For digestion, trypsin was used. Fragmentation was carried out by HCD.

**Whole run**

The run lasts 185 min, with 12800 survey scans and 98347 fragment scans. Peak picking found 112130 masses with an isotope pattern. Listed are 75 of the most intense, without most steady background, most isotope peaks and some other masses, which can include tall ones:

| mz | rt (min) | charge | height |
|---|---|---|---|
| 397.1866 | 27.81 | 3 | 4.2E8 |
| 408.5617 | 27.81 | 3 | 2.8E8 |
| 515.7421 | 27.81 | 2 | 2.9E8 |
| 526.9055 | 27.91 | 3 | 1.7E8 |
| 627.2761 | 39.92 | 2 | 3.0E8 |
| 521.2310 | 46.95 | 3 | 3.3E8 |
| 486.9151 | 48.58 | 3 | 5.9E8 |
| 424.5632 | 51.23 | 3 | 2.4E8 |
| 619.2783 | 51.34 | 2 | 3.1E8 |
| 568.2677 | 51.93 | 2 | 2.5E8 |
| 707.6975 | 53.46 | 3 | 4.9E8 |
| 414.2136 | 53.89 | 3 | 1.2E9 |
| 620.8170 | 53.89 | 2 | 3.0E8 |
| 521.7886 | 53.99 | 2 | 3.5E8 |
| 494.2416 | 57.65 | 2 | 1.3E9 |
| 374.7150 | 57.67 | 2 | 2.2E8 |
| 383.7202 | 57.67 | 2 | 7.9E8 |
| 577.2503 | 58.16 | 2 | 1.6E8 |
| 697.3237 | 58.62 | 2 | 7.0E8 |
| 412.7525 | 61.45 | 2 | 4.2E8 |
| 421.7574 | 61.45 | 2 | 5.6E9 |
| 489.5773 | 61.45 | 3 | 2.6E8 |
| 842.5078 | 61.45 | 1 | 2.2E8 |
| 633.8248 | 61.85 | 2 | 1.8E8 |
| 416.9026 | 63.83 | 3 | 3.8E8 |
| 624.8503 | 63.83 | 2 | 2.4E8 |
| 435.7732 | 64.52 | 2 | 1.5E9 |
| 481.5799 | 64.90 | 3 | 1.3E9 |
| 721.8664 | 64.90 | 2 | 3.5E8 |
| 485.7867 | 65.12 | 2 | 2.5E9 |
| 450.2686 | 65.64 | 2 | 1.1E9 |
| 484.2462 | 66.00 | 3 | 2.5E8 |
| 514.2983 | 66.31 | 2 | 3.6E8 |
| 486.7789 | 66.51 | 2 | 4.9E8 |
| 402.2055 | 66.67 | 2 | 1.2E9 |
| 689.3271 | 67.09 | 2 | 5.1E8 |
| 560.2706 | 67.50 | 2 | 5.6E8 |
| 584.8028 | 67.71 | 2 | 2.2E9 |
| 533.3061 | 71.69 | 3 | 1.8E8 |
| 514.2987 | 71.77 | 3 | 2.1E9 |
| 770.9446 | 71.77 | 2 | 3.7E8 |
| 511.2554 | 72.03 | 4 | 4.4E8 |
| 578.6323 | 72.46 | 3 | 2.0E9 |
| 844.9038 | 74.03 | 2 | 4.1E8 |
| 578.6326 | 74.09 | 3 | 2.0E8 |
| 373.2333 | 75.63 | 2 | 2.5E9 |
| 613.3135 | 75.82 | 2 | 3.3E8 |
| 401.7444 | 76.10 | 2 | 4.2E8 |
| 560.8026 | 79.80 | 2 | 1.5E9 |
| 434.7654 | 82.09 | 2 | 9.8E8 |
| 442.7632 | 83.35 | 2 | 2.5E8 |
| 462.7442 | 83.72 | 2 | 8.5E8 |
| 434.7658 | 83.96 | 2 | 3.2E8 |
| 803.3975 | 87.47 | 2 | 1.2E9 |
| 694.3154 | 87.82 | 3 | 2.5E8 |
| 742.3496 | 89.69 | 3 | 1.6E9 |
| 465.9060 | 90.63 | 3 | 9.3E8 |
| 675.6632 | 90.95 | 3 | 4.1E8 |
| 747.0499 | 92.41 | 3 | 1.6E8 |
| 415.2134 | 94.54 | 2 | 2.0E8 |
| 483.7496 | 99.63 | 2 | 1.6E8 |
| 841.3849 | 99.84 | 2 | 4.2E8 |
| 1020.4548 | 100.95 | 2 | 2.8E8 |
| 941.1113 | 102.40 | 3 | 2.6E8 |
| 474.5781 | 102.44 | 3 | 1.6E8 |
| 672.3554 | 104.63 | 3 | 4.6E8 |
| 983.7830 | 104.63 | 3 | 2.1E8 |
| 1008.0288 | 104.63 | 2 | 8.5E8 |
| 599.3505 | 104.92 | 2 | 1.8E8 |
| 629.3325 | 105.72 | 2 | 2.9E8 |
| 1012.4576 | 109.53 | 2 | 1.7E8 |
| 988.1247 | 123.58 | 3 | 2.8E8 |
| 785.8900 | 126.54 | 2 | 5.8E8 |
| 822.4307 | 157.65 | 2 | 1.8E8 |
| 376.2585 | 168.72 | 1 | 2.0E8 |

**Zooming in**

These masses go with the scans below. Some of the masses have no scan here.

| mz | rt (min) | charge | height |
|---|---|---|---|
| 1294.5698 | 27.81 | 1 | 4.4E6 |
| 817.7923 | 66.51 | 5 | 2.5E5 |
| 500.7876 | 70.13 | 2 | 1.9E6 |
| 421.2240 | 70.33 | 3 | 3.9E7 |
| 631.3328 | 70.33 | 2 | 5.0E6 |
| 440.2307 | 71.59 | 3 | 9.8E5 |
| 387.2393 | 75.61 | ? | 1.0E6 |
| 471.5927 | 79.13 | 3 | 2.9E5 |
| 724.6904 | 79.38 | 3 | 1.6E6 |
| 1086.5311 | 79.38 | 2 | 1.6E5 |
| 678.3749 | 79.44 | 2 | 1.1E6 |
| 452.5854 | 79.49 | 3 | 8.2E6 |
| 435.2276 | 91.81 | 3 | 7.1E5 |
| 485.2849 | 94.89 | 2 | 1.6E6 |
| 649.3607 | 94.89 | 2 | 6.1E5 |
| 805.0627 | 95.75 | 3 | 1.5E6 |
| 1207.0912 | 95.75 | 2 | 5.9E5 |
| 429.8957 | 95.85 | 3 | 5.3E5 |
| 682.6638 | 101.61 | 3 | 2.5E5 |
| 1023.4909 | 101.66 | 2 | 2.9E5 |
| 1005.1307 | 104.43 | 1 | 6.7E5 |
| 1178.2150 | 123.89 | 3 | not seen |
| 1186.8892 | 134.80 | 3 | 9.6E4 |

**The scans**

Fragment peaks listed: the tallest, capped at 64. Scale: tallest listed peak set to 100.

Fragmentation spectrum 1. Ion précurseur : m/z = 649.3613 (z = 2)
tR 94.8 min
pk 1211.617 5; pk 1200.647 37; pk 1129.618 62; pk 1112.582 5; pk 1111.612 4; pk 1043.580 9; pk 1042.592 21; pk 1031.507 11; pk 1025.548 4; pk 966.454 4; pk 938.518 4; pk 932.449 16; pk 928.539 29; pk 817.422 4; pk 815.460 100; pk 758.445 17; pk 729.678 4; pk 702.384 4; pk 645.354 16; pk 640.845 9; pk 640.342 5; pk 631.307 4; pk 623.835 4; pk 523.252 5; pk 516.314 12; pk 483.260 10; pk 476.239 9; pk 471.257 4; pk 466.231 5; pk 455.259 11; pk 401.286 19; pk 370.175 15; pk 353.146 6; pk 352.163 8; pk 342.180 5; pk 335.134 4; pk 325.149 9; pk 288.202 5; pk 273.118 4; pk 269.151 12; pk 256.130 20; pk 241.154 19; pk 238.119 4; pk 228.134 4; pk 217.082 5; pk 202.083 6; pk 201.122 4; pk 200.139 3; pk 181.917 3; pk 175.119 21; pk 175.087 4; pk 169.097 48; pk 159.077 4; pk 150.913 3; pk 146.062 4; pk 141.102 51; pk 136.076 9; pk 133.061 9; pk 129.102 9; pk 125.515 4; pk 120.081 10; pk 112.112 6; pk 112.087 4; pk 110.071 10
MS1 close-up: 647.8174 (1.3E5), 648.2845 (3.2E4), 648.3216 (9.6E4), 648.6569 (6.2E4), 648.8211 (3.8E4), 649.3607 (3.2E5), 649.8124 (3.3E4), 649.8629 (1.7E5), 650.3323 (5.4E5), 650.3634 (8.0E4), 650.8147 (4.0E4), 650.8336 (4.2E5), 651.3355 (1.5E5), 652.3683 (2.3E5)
Matched peaks: y1 +R at 175.119, y2 +I at 288.202, y3 +I at 401.286, y4 +D at 516.314, y5 +E at 645.354, y6 +L at 758.445, y7 +G at 815.460, y8 +L at 928.539, y9 +N at 1042.592, y10 +S at 1129.618, y11 +A at 1200.647, b2 +PA at 169.097, b3 +S at 256.130, b4 +N at 370.175, b5 +L at 483.260, y9-NH3 at 1025.548, y10-H2O at 1111.612, y10-NH3 at 1112.582, b3-H2O at 238.119, b4-H2O at 352.163, b4-NH3 at 353.146, b5-NH3 at 466.231, b6-NH3 at 523.252, a2 at 141.102, a3 at 228.134, a5 at 455.259, prec-H2O²⁺ at 640.342, prec-NH3²⁺ at 640.845, internal AS at 159.077, internal SN at 202.083, internal ASN at 273.118, imm(R-NH3) at 112.087
Best match: PASNLGLEDIIR
How sure: 99%
Could also be: none found

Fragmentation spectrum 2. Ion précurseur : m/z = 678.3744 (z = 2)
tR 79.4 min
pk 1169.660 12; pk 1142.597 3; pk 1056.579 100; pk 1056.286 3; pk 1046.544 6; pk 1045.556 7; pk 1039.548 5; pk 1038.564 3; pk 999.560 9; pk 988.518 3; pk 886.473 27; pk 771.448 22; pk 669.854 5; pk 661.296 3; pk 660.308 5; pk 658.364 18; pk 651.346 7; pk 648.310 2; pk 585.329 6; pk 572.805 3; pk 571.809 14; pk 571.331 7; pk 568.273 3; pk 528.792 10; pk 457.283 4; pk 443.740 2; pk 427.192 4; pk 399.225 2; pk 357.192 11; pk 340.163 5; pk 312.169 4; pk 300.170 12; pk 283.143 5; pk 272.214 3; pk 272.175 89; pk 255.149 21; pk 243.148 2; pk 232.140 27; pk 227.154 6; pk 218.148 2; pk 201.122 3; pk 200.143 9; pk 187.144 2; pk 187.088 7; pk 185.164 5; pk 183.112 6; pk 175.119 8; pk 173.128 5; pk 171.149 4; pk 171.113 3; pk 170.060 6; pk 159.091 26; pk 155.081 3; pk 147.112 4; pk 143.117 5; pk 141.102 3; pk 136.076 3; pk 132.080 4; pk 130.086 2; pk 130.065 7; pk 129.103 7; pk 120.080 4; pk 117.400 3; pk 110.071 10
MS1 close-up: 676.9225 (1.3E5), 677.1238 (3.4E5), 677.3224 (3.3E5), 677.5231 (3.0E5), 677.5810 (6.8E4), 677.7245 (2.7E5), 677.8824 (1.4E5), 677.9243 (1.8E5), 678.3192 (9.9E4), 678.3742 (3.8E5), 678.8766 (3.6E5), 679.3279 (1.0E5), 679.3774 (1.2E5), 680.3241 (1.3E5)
Matched peaks: y1 +R at 175.119, y2 +P at 272.175, y4 +GK at 457.283, y5 +N at 571.331, y6 +S at 658.364, y7 +L at 771.448, y8 +D at 886.473, y8²⁺ at 443.740, y9 +L at 999.560, y10 +G at 1056.579, y10²⁺ at 528.792, y11 +I at 1169.660, y11²⁺ at 585.329, b2 +WI at 300.170, b3 +G at 357.192, y2-NH3 at 255.149, y10-H2O at 1038.564, y10-NH3 at 1039.548, prec-NH3²⁺ at 669.854, internal IG-CO at 143.117, internal IG at 171.113, internal LS-CO at 173.128, internal LS-H2O at 183.112, internal LS at 201.122, internal IGLD at 399.225, imm(W) at 159.091
Best match: WIGLDLSNGKPR
How sure: 99%
Could also be: none found

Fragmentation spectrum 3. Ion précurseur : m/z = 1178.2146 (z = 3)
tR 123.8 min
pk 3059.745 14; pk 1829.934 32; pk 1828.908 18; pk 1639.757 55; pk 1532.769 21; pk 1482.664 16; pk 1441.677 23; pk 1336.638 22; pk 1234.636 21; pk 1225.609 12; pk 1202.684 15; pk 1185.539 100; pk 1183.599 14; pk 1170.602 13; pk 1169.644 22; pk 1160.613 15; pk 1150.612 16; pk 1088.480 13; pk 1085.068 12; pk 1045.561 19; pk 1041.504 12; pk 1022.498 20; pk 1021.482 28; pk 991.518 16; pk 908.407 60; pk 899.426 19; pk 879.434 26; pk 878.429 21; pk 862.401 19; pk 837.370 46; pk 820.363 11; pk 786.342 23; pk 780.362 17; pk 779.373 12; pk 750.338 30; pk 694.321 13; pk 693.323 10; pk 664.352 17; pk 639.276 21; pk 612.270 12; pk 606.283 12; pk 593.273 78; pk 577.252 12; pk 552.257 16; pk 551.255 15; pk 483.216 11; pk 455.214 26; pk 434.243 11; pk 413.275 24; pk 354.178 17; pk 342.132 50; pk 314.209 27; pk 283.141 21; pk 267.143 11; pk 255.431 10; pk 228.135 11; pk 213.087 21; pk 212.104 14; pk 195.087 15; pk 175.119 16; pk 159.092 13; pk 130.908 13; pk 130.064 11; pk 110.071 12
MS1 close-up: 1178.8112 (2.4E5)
Matched peaks: y1 +R at 175.119, y5 at 577.252, y10 at 1088.480, y11 +P at 1185.539, y11²⁺ at 593.273, y15 at 1639.757, y15²⁺ at 820.363, y28²⁺ at 1482.664, b10 at 1041.504, b12 +AA at 1183.599, b14 +EE at 1441.677, internal GLG at 228.135, internal PNA at 283.141, internal PDE at 342.132, internal PNAA at 354.178, internal PDEI at 455.214
Best match: LGLGIDEDEVAAEEPNAAVPDEIPPLEGDEDASR
How sure: 90%
Could also be: none found

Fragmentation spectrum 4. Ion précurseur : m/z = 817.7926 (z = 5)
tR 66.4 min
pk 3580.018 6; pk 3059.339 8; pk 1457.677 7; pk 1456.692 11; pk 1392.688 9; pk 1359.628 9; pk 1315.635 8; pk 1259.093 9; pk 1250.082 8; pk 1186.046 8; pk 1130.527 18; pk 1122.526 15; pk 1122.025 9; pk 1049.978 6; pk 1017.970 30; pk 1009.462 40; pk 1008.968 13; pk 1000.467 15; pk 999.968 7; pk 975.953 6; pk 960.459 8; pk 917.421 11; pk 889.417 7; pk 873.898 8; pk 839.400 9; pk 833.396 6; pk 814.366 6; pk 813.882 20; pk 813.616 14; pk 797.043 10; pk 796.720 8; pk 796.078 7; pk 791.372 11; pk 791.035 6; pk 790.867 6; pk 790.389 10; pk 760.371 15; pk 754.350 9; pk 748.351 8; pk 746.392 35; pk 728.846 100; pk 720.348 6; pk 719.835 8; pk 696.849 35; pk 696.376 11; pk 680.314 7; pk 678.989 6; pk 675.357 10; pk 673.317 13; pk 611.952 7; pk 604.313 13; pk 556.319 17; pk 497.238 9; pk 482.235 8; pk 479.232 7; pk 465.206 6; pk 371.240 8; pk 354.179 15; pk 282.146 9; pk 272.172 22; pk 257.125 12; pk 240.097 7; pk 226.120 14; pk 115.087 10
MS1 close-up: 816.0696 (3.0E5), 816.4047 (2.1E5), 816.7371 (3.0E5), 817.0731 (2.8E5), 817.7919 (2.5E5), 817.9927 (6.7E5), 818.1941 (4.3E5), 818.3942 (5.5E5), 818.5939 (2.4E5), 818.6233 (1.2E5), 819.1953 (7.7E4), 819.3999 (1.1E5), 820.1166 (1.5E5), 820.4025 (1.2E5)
Matched peaks: y2 +PR at 272.172, y3 +V at 371.240, y5 +GQ at 556.319, y7 +GM[+15.9949] at 760.371, y8 +E at 889.417, y9 +A at 960.459, y13 at 1359.628, y13²⁺ at 680.314, y14 +P at 1456.692, y14²⁺ at 728.846, b17²⁺ at 1017.970, b17³⁺ at 678.989, b19²⁺ +PQ at 1130.527, b20³⁺ +Q at 796.720, b21³⁺ +Q at 839.400, y7-CH4SO at 696.376, y14-CH4SO at 1392.688, y14-CH4SO²⁺ at 696.849, y14-H2O²⁺ at 719.835, b14-NH3²⁺ at 873.898, b15-NH3²⁺ at 917.421, b17-H2O²⁺ at 1008.968, b17-NH3²⁺ at 1009.462, b19-NH3²⁺ at 1122.025, b20-NH3²⁺ at 1186.046, b21-NH3²⁺ at 1250.082, internal PQ at 226.120, internal QQ at 257.125, internal PSP at 282.146, internal PQQ at 354.179, internal PQQQ at 482.235, internal PPSSQ at 497.238, b19-NH3²⁺ 13C at 1122.526
Best match: QYEGPLHHYRPQQESPSPQQQLPPSSQAEGM[+15.9949]GQVPR
How sure: 90%
Could also be: none found

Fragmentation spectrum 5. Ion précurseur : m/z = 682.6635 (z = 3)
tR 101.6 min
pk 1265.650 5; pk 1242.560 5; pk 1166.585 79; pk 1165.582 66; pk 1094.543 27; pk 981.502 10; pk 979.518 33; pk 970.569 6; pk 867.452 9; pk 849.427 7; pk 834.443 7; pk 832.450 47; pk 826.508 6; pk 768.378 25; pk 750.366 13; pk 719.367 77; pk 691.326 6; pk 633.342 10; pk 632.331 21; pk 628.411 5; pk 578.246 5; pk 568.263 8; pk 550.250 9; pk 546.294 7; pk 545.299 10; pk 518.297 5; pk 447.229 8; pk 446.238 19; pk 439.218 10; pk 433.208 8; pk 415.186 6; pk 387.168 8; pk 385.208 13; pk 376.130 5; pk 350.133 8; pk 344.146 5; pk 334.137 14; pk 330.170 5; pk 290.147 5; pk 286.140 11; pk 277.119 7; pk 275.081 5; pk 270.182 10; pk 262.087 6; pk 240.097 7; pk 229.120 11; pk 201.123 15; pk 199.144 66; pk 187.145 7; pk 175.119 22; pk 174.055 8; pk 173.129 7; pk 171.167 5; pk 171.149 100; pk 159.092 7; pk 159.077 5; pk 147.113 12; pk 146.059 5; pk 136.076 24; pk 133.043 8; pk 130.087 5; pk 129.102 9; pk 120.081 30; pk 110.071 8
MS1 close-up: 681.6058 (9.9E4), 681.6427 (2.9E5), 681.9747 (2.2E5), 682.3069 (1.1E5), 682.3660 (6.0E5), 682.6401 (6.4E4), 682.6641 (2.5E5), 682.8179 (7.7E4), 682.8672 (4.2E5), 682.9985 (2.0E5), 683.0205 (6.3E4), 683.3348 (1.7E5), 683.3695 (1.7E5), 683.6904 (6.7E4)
Matched peaks: y1 +K at 147.113, y3 +YE at 439.218, y4 +E at 568.263, y6 +SL at 768.378, y7 +V at 867.452, y8 +N at 981.502, y10 +TC[+57.0215] at 1242.560, b2 +VE at 229.120, b3 +D at 344.146, b4 +A at 415.186, b5 +Y at 578.246, b6 +I at 691.326, y1-H2O at 129.102, y1-NH3 at 130.087, y4-H2O at 550.250, y6-H2O at 750.366, y7-H2O at 849.427, a2 at 201.123, imm(C(cam)) at 133.043, imm(Y) at 136.076
Best match: VEDAYILTC[+57.0215]NVSLEYEK
How sure: 99%
Could also be: none found

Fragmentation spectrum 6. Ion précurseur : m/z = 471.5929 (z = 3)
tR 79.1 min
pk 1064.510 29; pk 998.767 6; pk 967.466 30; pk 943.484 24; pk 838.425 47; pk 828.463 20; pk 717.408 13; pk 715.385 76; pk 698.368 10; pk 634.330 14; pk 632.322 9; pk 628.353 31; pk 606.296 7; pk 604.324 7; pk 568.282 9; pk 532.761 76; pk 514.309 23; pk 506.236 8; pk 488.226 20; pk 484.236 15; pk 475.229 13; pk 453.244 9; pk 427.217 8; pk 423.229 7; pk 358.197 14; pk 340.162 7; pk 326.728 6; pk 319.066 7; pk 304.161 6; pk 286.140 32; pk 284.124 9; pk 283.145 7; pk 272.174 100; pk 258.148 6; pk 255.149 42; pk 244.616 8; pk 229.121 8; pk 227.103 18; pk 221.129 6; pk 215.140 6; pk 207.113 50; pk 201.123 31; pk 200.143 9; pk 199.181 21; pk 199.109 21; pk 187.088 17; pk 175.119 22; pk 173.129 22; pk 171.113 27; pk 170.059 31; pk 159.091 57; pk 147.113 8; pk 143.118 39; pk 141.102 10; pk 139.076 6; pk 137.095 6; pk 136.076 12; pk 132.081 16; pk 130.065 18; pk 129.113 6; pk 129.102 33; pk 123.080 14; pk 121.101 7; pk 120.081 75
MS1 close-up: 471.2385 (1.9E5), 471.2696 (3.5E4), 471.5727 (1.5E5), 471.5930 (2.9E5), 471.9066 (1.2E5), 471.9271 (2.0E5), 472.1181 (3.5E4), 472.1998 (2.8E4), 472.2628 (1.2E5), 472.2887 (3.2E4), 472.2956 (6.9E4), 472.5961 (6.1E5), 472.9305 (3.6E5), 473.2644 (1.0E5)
Compared with scan 2, the neutral mass is about 57.02 Da heavier. Recurring here: that scan's y1 and y2. Shifted by that mass: that scan's y4 to 514.309, y5 to 628.353, y6 to 715.385, y7 to 828.463, y8 to 943.484.
Matched peaks: y1 +R at 175.119, y2 +P at 272.174, y4 +GK[+57.0215] at 514.309, y5 +N at 628.353, y6 +S at 715.385, y6²⁺ at 358.197, y7 +L at 828.463, y8 +D at 943.484, y2-NH3 at 255.149, y6-NH3 at 698.368, internal GLD at 286.140, imm(R) at 129.113, imm(W) at 159.091
Best match: WIGLDLSNGK[+57.0215]PR
How sure: 75%
Could also be: none of these, probability 25%

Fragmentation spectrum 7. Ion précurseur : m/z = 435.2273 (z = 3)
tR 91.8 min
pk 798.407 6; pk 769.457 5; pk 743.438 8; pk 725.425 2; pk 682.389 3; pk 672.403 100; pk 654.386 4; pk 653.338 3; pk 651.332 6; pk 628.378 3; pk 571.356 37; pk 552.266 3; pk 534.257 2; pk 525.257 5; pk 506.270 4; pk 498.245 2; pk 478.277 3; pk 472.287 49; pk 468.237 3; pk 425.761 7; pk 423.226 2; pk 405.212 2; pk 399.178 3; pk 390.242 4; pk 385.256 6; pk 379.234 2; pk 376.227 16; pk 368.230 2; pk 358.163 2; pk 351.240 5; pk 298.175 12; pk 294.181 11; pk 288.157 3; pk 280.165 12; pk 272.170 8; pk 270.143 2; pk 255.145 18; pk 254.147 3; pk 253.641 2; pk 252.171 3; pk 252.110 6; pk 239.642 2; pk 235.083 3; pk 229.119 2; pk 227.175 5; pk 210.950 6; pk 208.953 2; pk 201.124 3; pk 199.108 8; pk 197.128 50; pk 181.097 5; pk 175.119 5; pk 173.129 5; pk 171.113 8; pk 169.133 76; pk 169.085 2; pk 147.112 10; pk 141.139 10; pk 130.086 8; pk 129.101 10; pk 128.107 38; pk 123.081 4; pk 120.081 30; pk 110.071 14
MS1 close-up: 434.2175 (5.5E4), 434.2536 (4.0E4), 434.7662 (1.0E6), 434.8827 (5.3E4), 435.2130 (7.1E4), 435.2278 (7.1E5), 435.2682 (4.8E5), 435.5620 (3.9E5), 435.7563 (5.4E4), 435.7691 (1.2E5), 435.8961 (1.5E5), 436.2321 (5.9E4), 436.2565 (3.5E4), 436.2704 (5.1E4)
Matched peaks: y1 +K at 147.112, y2 +F at 294.181, y3 +E at 423.226, y4 +E at 552.266, y5 +V at 651.332, y6 +F at 798.407, y7²⁺ +H at 468.237, y8²⁺ +N at 525.257, b4 at 506.270, b4²⁺ at 253.641, b5 +F at 653.338, y1-H2O at 129.101, y1-NH3 at 130.086, y3-H2O at 405.212, y4-H2O at 534.257, a1 at 128.107, a2 at 227.175, a4 at 478.277, internal VEE at 358.163, internal NHF at 399.178, internal VNHF at 498.245, imm(H) at 110.071, imm(F) at 120.081
Best match: [+42.0106]-LVNHFVEEFK
How sure: 70%
Could also be: none of these, probability 30%

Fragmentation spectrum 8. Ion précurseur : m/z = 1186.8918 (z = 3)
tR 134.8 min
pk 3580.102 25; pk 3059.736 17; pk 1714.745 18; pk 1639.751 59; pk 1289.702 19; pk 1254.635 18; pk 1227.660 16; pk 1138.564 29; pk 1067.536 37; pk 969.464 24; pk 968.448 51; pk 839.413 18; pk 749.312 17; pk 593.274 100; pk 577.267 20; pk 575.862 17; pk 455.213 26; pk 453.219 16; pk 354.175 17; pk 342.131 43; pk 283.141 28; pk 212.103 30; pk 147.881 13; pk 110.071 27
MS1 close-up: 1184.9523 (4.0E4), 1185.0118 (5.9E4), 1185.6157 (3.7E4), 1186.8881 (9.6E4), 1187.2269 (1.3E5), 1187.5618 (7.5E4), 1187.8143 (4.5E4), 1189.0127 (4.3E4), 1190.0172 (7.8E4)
Matched peaks: y5 at 577.267, y7 +GD at 749.312, y11²⁺ at 593.274, y15 at 1639.751, b8 at 839.413, b9 +E at 968.448, b10 +V at 1067.536, b11 +A at 1138.564, internal PN at 212.103, internal PNA at 283.141, internal PDE at 342.131, internal PNAA at 354.175, internal PDEI at 455.213
Best match: [+26.0157]-LGLGIDEDEVAAEEPNAAVPDEIPPLEGDEDASR
How sure: 40%
Could also be: none of these, probability 60%

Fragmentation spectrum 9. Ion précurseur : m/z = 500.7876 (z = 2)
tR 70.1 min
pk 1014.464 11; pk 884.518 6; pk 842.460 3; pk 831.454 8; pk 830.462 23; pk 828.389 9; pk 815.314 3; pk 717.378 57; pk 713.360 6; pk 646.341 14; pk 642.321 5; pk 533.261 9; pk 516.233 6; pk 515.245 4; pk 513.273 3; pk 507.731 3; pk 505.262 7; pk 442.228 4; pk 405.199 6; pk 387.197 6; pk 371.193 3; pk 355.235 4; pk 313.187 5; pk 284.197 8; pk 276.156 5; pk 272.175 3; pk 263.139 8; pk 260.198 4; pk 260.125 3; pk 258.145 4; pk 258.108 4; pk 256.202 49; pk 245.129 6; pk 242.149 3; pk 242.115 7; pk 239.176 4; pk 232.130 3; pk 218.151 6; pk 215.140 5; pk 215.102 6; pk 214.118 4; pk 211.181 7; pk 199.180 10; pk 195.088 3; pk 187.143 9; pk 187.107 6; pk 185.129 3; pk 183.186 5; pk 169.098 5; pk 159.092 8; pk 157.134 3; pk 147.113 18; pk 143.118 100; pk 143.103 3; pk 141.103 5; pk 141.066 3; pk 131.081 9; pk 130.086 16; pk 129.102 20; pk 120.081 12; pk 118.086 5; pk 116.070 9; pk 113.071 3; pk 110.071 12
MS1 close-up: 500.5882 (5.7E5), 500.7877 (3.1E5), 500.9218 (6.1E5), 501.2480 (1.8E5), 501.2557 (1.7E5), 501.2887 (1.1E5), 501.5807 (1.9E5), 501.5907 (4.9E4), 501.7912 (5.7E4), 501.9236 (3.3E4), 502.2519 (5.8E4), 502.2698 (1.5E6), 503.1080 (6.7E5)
Matched peaks: y1 +K at 147.113, y2 +E at 276.156, y3 +E at 405.199, y4 +Q at 533.261, y5 +L at 646.341, y6 +A at 717.378, y7 +L at 830.462, b2 +[+57.0215]-LL at 284.197, b3 +A at 355.235, y1-H2O at 129.102, y1-NH3 at 130.086, y2-H2O at 258.145, y4-H2O at 515.245, y4-NH3 at 516.233, a1 at 143.118, a2 at 256.202, internal LA-CO at 157.134, internal LA at 185.129, internal LQ at 242.149, internal QE at 258.108, internal ALQ at 313.187, internal LQE at 371.193, internal ALQE at 442.228
Best match: [+57.0215]-LLALQEEK
How sure: 85%
Could also be: none of these, probability 15%

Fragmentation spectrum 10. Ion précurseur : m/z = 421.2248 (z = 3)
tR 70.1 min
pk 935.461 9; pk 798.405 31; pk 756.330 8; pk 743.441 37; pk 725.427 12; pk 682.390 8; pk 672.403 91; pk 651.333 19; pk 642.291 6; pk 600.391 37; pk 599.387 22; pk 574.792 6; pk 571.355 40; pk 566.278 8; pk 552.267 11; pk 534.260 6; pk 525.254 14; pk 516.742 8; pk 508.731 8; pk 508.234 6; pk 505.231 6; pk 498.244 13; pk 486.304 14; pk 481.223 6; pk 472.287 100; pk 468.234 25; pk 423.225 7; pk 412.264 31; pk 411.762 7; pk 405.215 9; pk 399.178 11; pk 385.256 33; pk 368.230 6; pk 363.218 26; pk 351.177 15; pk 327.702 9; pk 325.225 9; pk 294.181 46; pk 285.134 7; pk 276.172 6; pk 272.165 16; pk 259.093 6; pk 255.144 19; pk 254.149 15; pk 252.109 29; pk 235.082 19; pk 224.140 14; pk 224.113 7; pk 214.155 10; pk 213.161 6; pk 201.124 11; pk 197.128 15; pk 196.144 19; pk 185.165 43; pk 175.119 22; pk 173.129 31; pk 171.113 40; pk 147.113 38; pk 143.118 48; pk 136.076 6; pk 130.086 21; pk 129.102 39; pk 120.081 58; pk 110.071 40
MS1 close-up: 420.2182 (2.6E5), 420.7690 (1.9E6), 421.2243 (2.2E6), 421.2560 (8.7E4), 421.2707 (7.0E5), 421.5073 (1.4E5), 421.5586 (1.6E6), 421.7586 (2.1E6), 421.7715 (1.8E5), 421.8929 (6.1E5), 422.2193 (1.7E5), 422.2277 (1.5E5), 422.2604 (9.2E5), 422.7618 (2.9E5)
Matched peaks: y1 +K at 147.113, y2 +F at 294.181, y3 +E at 423.225, y4 +E at 552.267, y5 +V at 651.333, y6 +F at 798.405, y7 +H at 935.461, y7²⁺ at 468.234, y8²⁺ +N at 525.254, y9²⁺ +V at 574.792, b2 +LV at 213.161, y1-H2O at 129.102, y1-NH3 at 130.086, y2-H2O at 276.172, y3-H2O at 405.215, y4-H2O at 534.260, y8-NH3²⁺ at 516.742, y9-NH3²⁺ at 566.278, a2 at 185.165, internal VNH at 351.177, internal NHF at 399.178, internal VNHF at 498.244, internal FVEE at 505.231, imm(H) at 110.071, imm(F) at 120.081
Best match: LVNHFVEEFK
How sure: 99%
Could also be: none found

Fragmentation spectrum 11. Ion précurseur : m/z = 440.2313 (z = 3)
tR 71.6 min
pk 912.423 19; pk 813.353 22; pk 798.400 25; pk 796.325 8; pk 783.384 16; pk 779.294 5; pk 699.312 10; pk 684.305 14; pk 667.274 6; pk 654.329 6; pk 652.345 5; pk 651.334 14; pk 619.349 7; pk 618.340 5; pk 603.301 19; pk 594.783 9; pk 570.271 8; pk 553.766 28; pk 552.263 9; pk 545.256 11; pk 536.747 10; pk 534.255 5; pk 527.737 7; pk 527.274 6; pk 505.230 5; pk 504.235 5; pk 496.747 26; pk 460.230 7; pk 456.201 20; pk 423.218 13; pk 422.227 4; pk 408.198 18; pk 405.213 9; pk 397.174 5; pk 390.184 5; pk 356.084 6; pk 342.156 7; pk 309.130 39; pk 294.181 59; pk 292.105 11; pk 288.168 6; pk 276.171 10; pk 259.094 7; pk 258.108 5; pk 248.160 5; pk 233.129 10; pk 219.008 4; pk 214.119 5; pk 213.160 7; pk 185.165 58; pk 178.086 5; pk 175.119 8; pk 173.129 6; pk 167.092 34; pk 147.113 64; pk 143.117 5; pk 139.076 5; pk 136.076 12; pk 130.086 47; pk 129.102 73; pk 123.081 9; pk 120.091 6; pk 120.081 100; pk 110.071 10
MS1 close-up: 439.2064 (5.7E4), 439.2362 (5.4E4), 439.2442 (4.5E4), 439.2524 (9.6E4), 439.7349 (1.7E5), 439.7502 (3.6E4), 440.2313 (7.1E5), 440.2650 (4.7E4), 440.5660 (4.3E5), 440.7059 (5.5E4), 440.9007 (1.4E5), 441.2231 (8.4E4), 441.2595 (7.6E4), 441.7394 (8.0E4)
Compared with scan 10, this peptide measures about 57.02 Da heavier. Recurring here: scan 10's b2, y1, y2, y3, y4, y5 and y6. Shifted by that mass, divided by the ion's charge: scan 10's y7²⁺ to 496.747, y8²⁺ to 553.766, y9²⁺ to 603.301.
Matched peaks: y1 +K at 147.113, y2 +F at 294.181, y3 +E at 423.218, y4 +E at 552.263, y5 +V at 651.334, y6 +F at 798.400, y7²⁺ +H[+57.0215] at 496.747, y8²⁺ +N at 553.766, y9²⁺ +V at 603.301, b2 +LV at 213.160, y1-H2O at 129.102, y1-NH3 at 130.086, y2-H2O at 276.171, y3-H2O at 405.213, y4-H2O at 534.255, y8-NH3²⁺ at 545.256, y9-NH3²⁺ at 594.783, a2 at 185.165, internal VN at 214.119, internal EE at 259.094, internal NH[+57.0215] at 309.130, internal H[+57.0215]F at 342.156, internal VNH[+57.0215] at 408.198, internal NH[+57.0215]F at 456.201, internal FVEE at 505.230, imm(H) at 110.071, imm(F) at 120.081
Best match: LVNH[+57.0215]FVEEFK
How sure: 90%
Could also be: none found

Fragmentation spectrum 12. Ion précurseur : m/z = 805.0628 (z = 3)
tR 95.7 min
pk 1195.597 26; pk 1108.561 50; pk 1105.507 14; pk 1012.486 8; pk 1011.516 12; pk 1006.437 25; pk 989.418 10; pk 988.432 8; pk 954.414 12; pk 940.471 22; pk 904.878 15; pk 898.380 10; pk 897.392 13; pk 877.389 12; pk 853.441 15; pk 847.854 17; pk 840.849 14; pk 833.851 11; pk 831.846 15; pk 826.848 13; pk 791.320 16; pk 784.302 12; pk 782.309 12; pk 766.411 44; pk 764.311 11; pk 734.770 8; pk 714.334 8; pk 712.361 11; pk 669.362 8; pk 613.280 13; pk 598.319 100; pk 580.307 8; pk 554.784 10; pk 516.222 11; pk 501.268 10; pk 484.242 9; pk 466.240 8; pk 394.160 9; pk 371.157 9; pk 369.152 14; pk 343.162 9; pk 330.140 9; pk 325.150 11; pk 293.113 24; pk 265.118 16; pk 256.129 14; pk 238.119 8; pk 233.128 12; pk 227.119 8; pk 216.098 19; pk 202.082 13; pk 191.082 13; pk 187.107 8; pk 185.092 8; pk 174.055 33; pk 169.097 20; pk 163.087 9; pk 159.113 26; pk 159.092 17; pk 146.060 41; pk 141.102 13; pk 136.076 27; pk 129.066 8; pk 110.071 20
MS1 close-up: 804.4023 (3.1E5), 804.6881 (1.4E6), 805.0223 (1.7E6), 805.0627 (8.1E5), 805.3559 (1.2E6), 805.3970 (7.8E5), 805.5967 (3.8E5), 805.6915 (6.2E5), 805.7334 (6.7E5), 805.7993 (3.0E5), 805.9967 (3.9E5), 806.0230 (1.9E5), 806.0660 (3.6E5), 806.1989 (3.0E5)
Matched peaks: y4 at 501.268, y5 +P at 598.319, y6 +A at 669.362, y7 +P at 766.411, y8 +S at 853.441, y9 +S at 940.471, y10 +A at 1011.516, y11 +P at 1108.561, y11²⁺ at 554.784, y12 +S at 1195.597, b2 +YE at 293.113, b3 +T at 394.160, b7 at 764.311, b8 +I at 877.389, b9 +E at 1006.437, b10 +V at 1105.507, y4-NH3 at 484.242, y5-H2O at 580.307, b9-H2O at 988.432, a2 at 265.118, internal PA-CO at 141.102, internal PA at 169.097, internal PS at 185.092, internal SPA-H2O at 238.119, internal SPA at 256.129, internal SPAS at 343.162, internal PSDA at 371.157, internal PSDAIE at 613.280, imm(Y) at 136.076
Best match: YETPSDAIEVISPASSPAPPQEK
How sure: 99%
Could also be: none found

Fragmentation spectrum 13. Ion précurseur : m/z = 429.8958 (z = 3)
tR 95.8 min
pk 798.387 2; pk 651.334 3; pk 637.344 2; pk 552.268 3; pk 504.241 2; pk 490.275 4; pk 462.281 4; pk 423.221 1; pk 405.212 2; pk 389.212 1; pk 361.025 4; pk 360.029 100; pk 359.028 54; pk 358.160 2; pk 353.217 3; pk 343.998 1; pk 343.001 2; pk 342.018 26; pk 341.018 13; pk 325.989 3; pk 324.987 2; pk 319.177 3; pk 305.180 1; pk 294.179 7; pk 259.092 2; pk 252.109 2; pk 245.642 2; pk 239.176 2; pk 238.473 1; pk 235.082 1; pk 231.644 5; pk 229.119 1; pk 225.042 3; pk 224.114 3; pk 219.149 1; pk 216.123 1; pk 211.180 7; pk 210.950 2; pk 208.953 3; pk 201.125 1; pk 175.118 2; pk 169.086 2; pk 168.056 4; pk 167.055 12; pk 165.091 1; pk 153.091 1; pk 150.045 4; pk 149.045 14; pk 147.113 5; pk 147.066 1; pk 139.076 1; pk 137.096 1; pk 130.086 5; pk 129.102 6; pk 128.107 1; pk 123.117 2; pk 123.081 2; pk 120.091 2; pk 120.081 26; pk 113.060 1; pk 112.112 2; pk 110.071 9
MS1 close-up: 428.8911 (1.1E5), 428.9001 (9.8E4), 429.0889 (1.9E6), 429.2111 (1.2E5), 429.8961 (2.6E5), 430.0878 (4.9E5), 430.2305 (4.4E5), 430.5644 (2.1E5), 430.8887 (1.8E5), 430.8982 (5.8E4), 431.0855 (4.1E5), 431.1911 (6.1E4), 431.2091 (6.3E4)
Relative to scan 10, the neutral mass is about 26.01 Da heavier. Shared peaks include that scan's y1, y2, y3, y4 and y5. Moved by the same mass: that scan's b2 to 239.176.
Matched peaks: y1 +K at 147.113, y2 +F at 294.179, y3 +E at 423.221, y4 +E at 552.268, y5 +V at 651.334, b2 +[+26.0157]-LV at 239.176, b3 +N at 353.217, b4 +H at 490.275, b4²⁺ at 245.642, b5 +F at 637.344, b5²⁺ at 319.177, y1-H2O at 129.102, y1-NH3 at 130.086, y3-H2O at 405.212, a1 at 112.112, a2 at 211.180, a4 at 462.281, internal VEE at 358.160, imm(H) at 110.071, imm(F) at 120.081
Best match: [+26.0157]-LVNHFVEEFK
How sure: 75%
Could also be: none of these, probability 25%

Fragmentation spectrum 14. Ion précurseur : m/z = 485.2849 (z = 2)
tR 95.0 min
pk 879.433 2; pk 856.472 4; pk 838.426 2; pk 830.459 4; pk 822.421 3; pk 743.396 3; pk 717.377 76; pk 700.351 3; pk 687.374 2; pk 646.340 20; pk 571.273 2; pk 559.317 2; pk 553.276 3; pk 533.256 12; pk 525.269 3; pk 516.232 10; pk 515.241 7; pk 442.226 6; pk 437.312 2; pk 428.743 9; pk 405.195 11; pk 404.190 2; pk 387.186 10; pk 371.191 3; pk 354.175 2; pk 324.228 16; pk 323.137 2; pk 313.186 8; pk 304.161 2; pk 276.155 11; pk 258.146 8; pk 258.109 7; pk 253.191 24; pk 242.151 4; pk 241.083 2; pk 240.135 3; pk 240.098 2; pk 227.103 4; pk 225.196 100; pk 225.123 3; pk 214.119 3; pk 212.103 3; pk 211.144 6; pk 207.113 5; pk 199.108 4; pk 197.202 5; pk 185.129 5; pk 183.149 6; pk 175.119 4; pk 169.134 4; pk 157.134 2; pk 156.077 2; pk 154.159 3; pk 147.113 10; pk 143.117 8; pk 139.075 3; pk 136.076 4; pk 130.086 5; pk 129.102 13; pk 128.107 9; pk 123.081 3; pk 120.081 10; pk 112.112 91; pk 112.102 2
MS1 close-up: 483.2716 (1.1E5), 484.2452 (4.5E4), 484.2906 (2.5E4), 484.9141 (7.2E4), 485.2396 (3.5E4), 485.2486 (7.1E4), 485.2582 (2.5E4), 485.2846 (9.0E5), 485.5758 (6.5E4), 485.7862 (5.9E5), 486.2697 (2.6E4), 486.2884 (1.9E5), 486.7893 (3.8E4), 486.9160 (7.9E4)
Compared with scan 9, the neutral mass is about 31.01 Da lighter. Shared peaks include that scan's y1, y2, y3, y4, y5, y6 and y7. Moved by the same mass: scan 9's b2 to 253.191, b3 to 324.228.
Matched peaks: y1 +K at 147.113, y2 +E at 276.155, y3 +E at 405.195, y4 +Q at 533.256, y5 +L at 646.340, y6 +A at 717.377, y7 +L at 830.459, b2 +[+26.0157]-LL at 253.191, b3 +A at 324.228, b4 +L at 437.312, y1-H2O at 129.102, y1-NH3 at 130.086, y2-H2O at 258.146, y3-H2O at 387.186, y4-H2O at 515.241, y4-NH3 at 516.232, y6-NH3 at 700.351, a1 at 112.112, a2 at 225.196, internal LA-CO at 157.134, internal LA at 185.129, internal QE-H2O at 240.098, internal LQ at 242.151, internal QE at 258.109, internal ALQ at 313.186, internal LQE at 371.191, internal ALQE at 442.226
Best match: [+26.0157]-LLALQEEK
How sure: 85%
Could also be: none of these, probability 15%

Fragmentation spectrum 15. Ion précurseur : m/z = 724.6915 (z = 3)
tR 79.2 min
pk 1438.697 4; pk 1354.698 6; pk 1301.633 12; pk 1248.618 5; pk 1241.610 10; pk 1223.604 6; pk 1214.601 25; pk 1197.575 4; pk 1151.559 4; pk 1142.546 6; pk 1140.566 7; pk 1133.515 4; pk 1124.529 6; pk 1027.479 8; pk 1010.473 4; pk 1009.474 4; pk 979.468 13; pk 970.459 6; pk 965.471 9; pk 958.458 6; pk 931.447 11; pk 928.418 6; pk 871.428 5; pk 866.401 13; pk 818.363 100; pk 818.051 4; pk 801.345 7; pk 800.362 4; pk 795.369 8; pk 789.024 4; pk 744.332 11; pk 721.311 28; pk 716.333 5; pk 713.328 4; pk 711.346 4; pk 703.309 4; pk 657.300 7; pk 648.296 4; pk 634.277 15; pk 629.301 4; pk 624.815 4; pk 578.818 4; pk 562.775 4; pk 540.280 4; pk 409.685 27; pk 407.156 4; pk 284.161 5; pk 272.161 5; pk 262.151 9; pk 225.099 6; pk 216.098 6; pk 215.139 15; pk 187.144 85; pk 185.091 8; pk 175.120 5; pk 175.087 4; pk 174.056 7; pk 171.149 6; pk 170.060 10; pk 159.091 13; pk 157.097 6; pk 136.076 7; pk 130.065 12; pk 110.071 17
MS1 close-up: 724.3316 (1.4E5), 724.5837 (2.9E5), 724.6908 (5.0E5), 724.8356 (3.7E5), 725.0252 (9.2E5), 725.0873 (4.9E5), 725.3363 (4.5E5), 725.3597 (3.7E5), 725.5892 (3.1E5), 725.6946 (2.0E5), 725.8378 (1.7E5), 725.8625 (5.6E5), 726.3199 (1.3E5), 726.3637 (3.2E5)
Matched peaks: y1 +R at 175.120, y2 +S at 262.151, y6 at 634.277, y7 +S at 721.311, y8 +P at 818.363, y8²⁺ at 409.685, y9 +L at 931.447, y12 +PSV at 1214.601, y13 +S at 1301.633, y14 +H at 1438.697, y19²⁺ at 979.468, b2 +TI at 215.139, b3 +G at 272.161, b8 at 871.428, b9 +S at 958.458, b11 +PS at 1142.546, b12 +V at 1241.610, b13 +L at 1354.698, y8-NH3 at 801.345, y12-NH3 at 1197.575, y19-H2O²⁺ at 970.459, b11-H2O at 1124.529, b11-H2O²⁺ at 562.775, b12-H2O at 1223.604, a2 at 187.144, internal SP-CO at 157.097, internal SP at 185.091, internal HS at 225.099, internal PSV at 284.161, internal GYEG at 407.156, imm(H) at 110.071, imm(Y) at 136.076
Best match: TIGYEGIHSPSVLPSGGEESR
How sure: 99%
Could also be: none found

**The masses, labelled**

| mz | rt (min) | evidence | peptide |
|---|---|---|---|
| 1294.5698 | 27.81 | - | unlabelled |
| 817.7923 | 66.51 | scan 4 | QYEGPLHHYRPQQESPSPQQQLPPSSQAEGM[+15.9949]GQVPR |
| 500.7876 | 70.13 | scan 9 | [+57.0215]-LLALQEEK |
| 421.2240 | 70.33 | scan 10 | LVNHFVEEFK |
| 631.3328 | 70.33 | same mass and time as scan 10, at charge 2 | LVNHFVEEFK |
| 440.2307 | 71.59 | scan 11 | LVNH[+57.0215]FVEEFK |
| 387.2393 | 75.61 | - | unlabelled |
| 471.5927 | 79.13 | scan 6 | WIGLDLSNGK[+57.0215]PR (uncertain) |
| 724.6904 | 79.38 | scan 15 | TIGYEGIHSPSVLPSGGEESR |
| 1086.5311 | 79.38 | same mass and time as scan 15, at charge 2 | TIGYEGIHSPSVLPSGGEESR |
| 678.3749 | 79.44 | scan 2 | WIGLDLSNGKPR |
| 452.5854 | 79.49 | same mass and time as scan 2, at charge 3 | WIGLDLSNGKPR |
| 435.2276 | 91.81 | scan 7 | [+42.0106]-LVNHFVEEFK (uncertain) |
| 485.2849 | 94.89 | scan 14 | [+26.0157]-LLALQEEK |
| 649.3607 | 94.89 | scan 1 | PASNLGLEDIIR |
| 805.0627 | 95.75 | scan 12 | YETPSDAIEVISPASSPAPPQEK |
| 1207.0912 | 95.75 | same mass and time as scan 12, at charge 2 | YETPSDAIEVISPASSPAPPQEK |
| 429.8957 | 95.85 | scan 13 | [+26.0157]-LVNHFVEEFK (uncertain) |
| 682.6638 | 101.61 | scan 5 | VEDAYILTC[+57.0215]NVSLEYEK |
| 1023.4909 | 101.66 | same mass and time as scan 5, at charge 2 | VEDAYILTC[+57.0215]NVSLEYEK |
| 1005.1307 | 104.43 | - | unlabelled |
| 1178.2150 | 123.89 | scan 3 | LGLGIDEDEVAAEEPNAAVPDEIPPLEGDEDASR |
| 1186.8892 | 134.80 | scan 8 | [+26.0157]-LGLGIDEDEVAAEEPNAAVPDEIPPLEGDEDASR (only a guess) |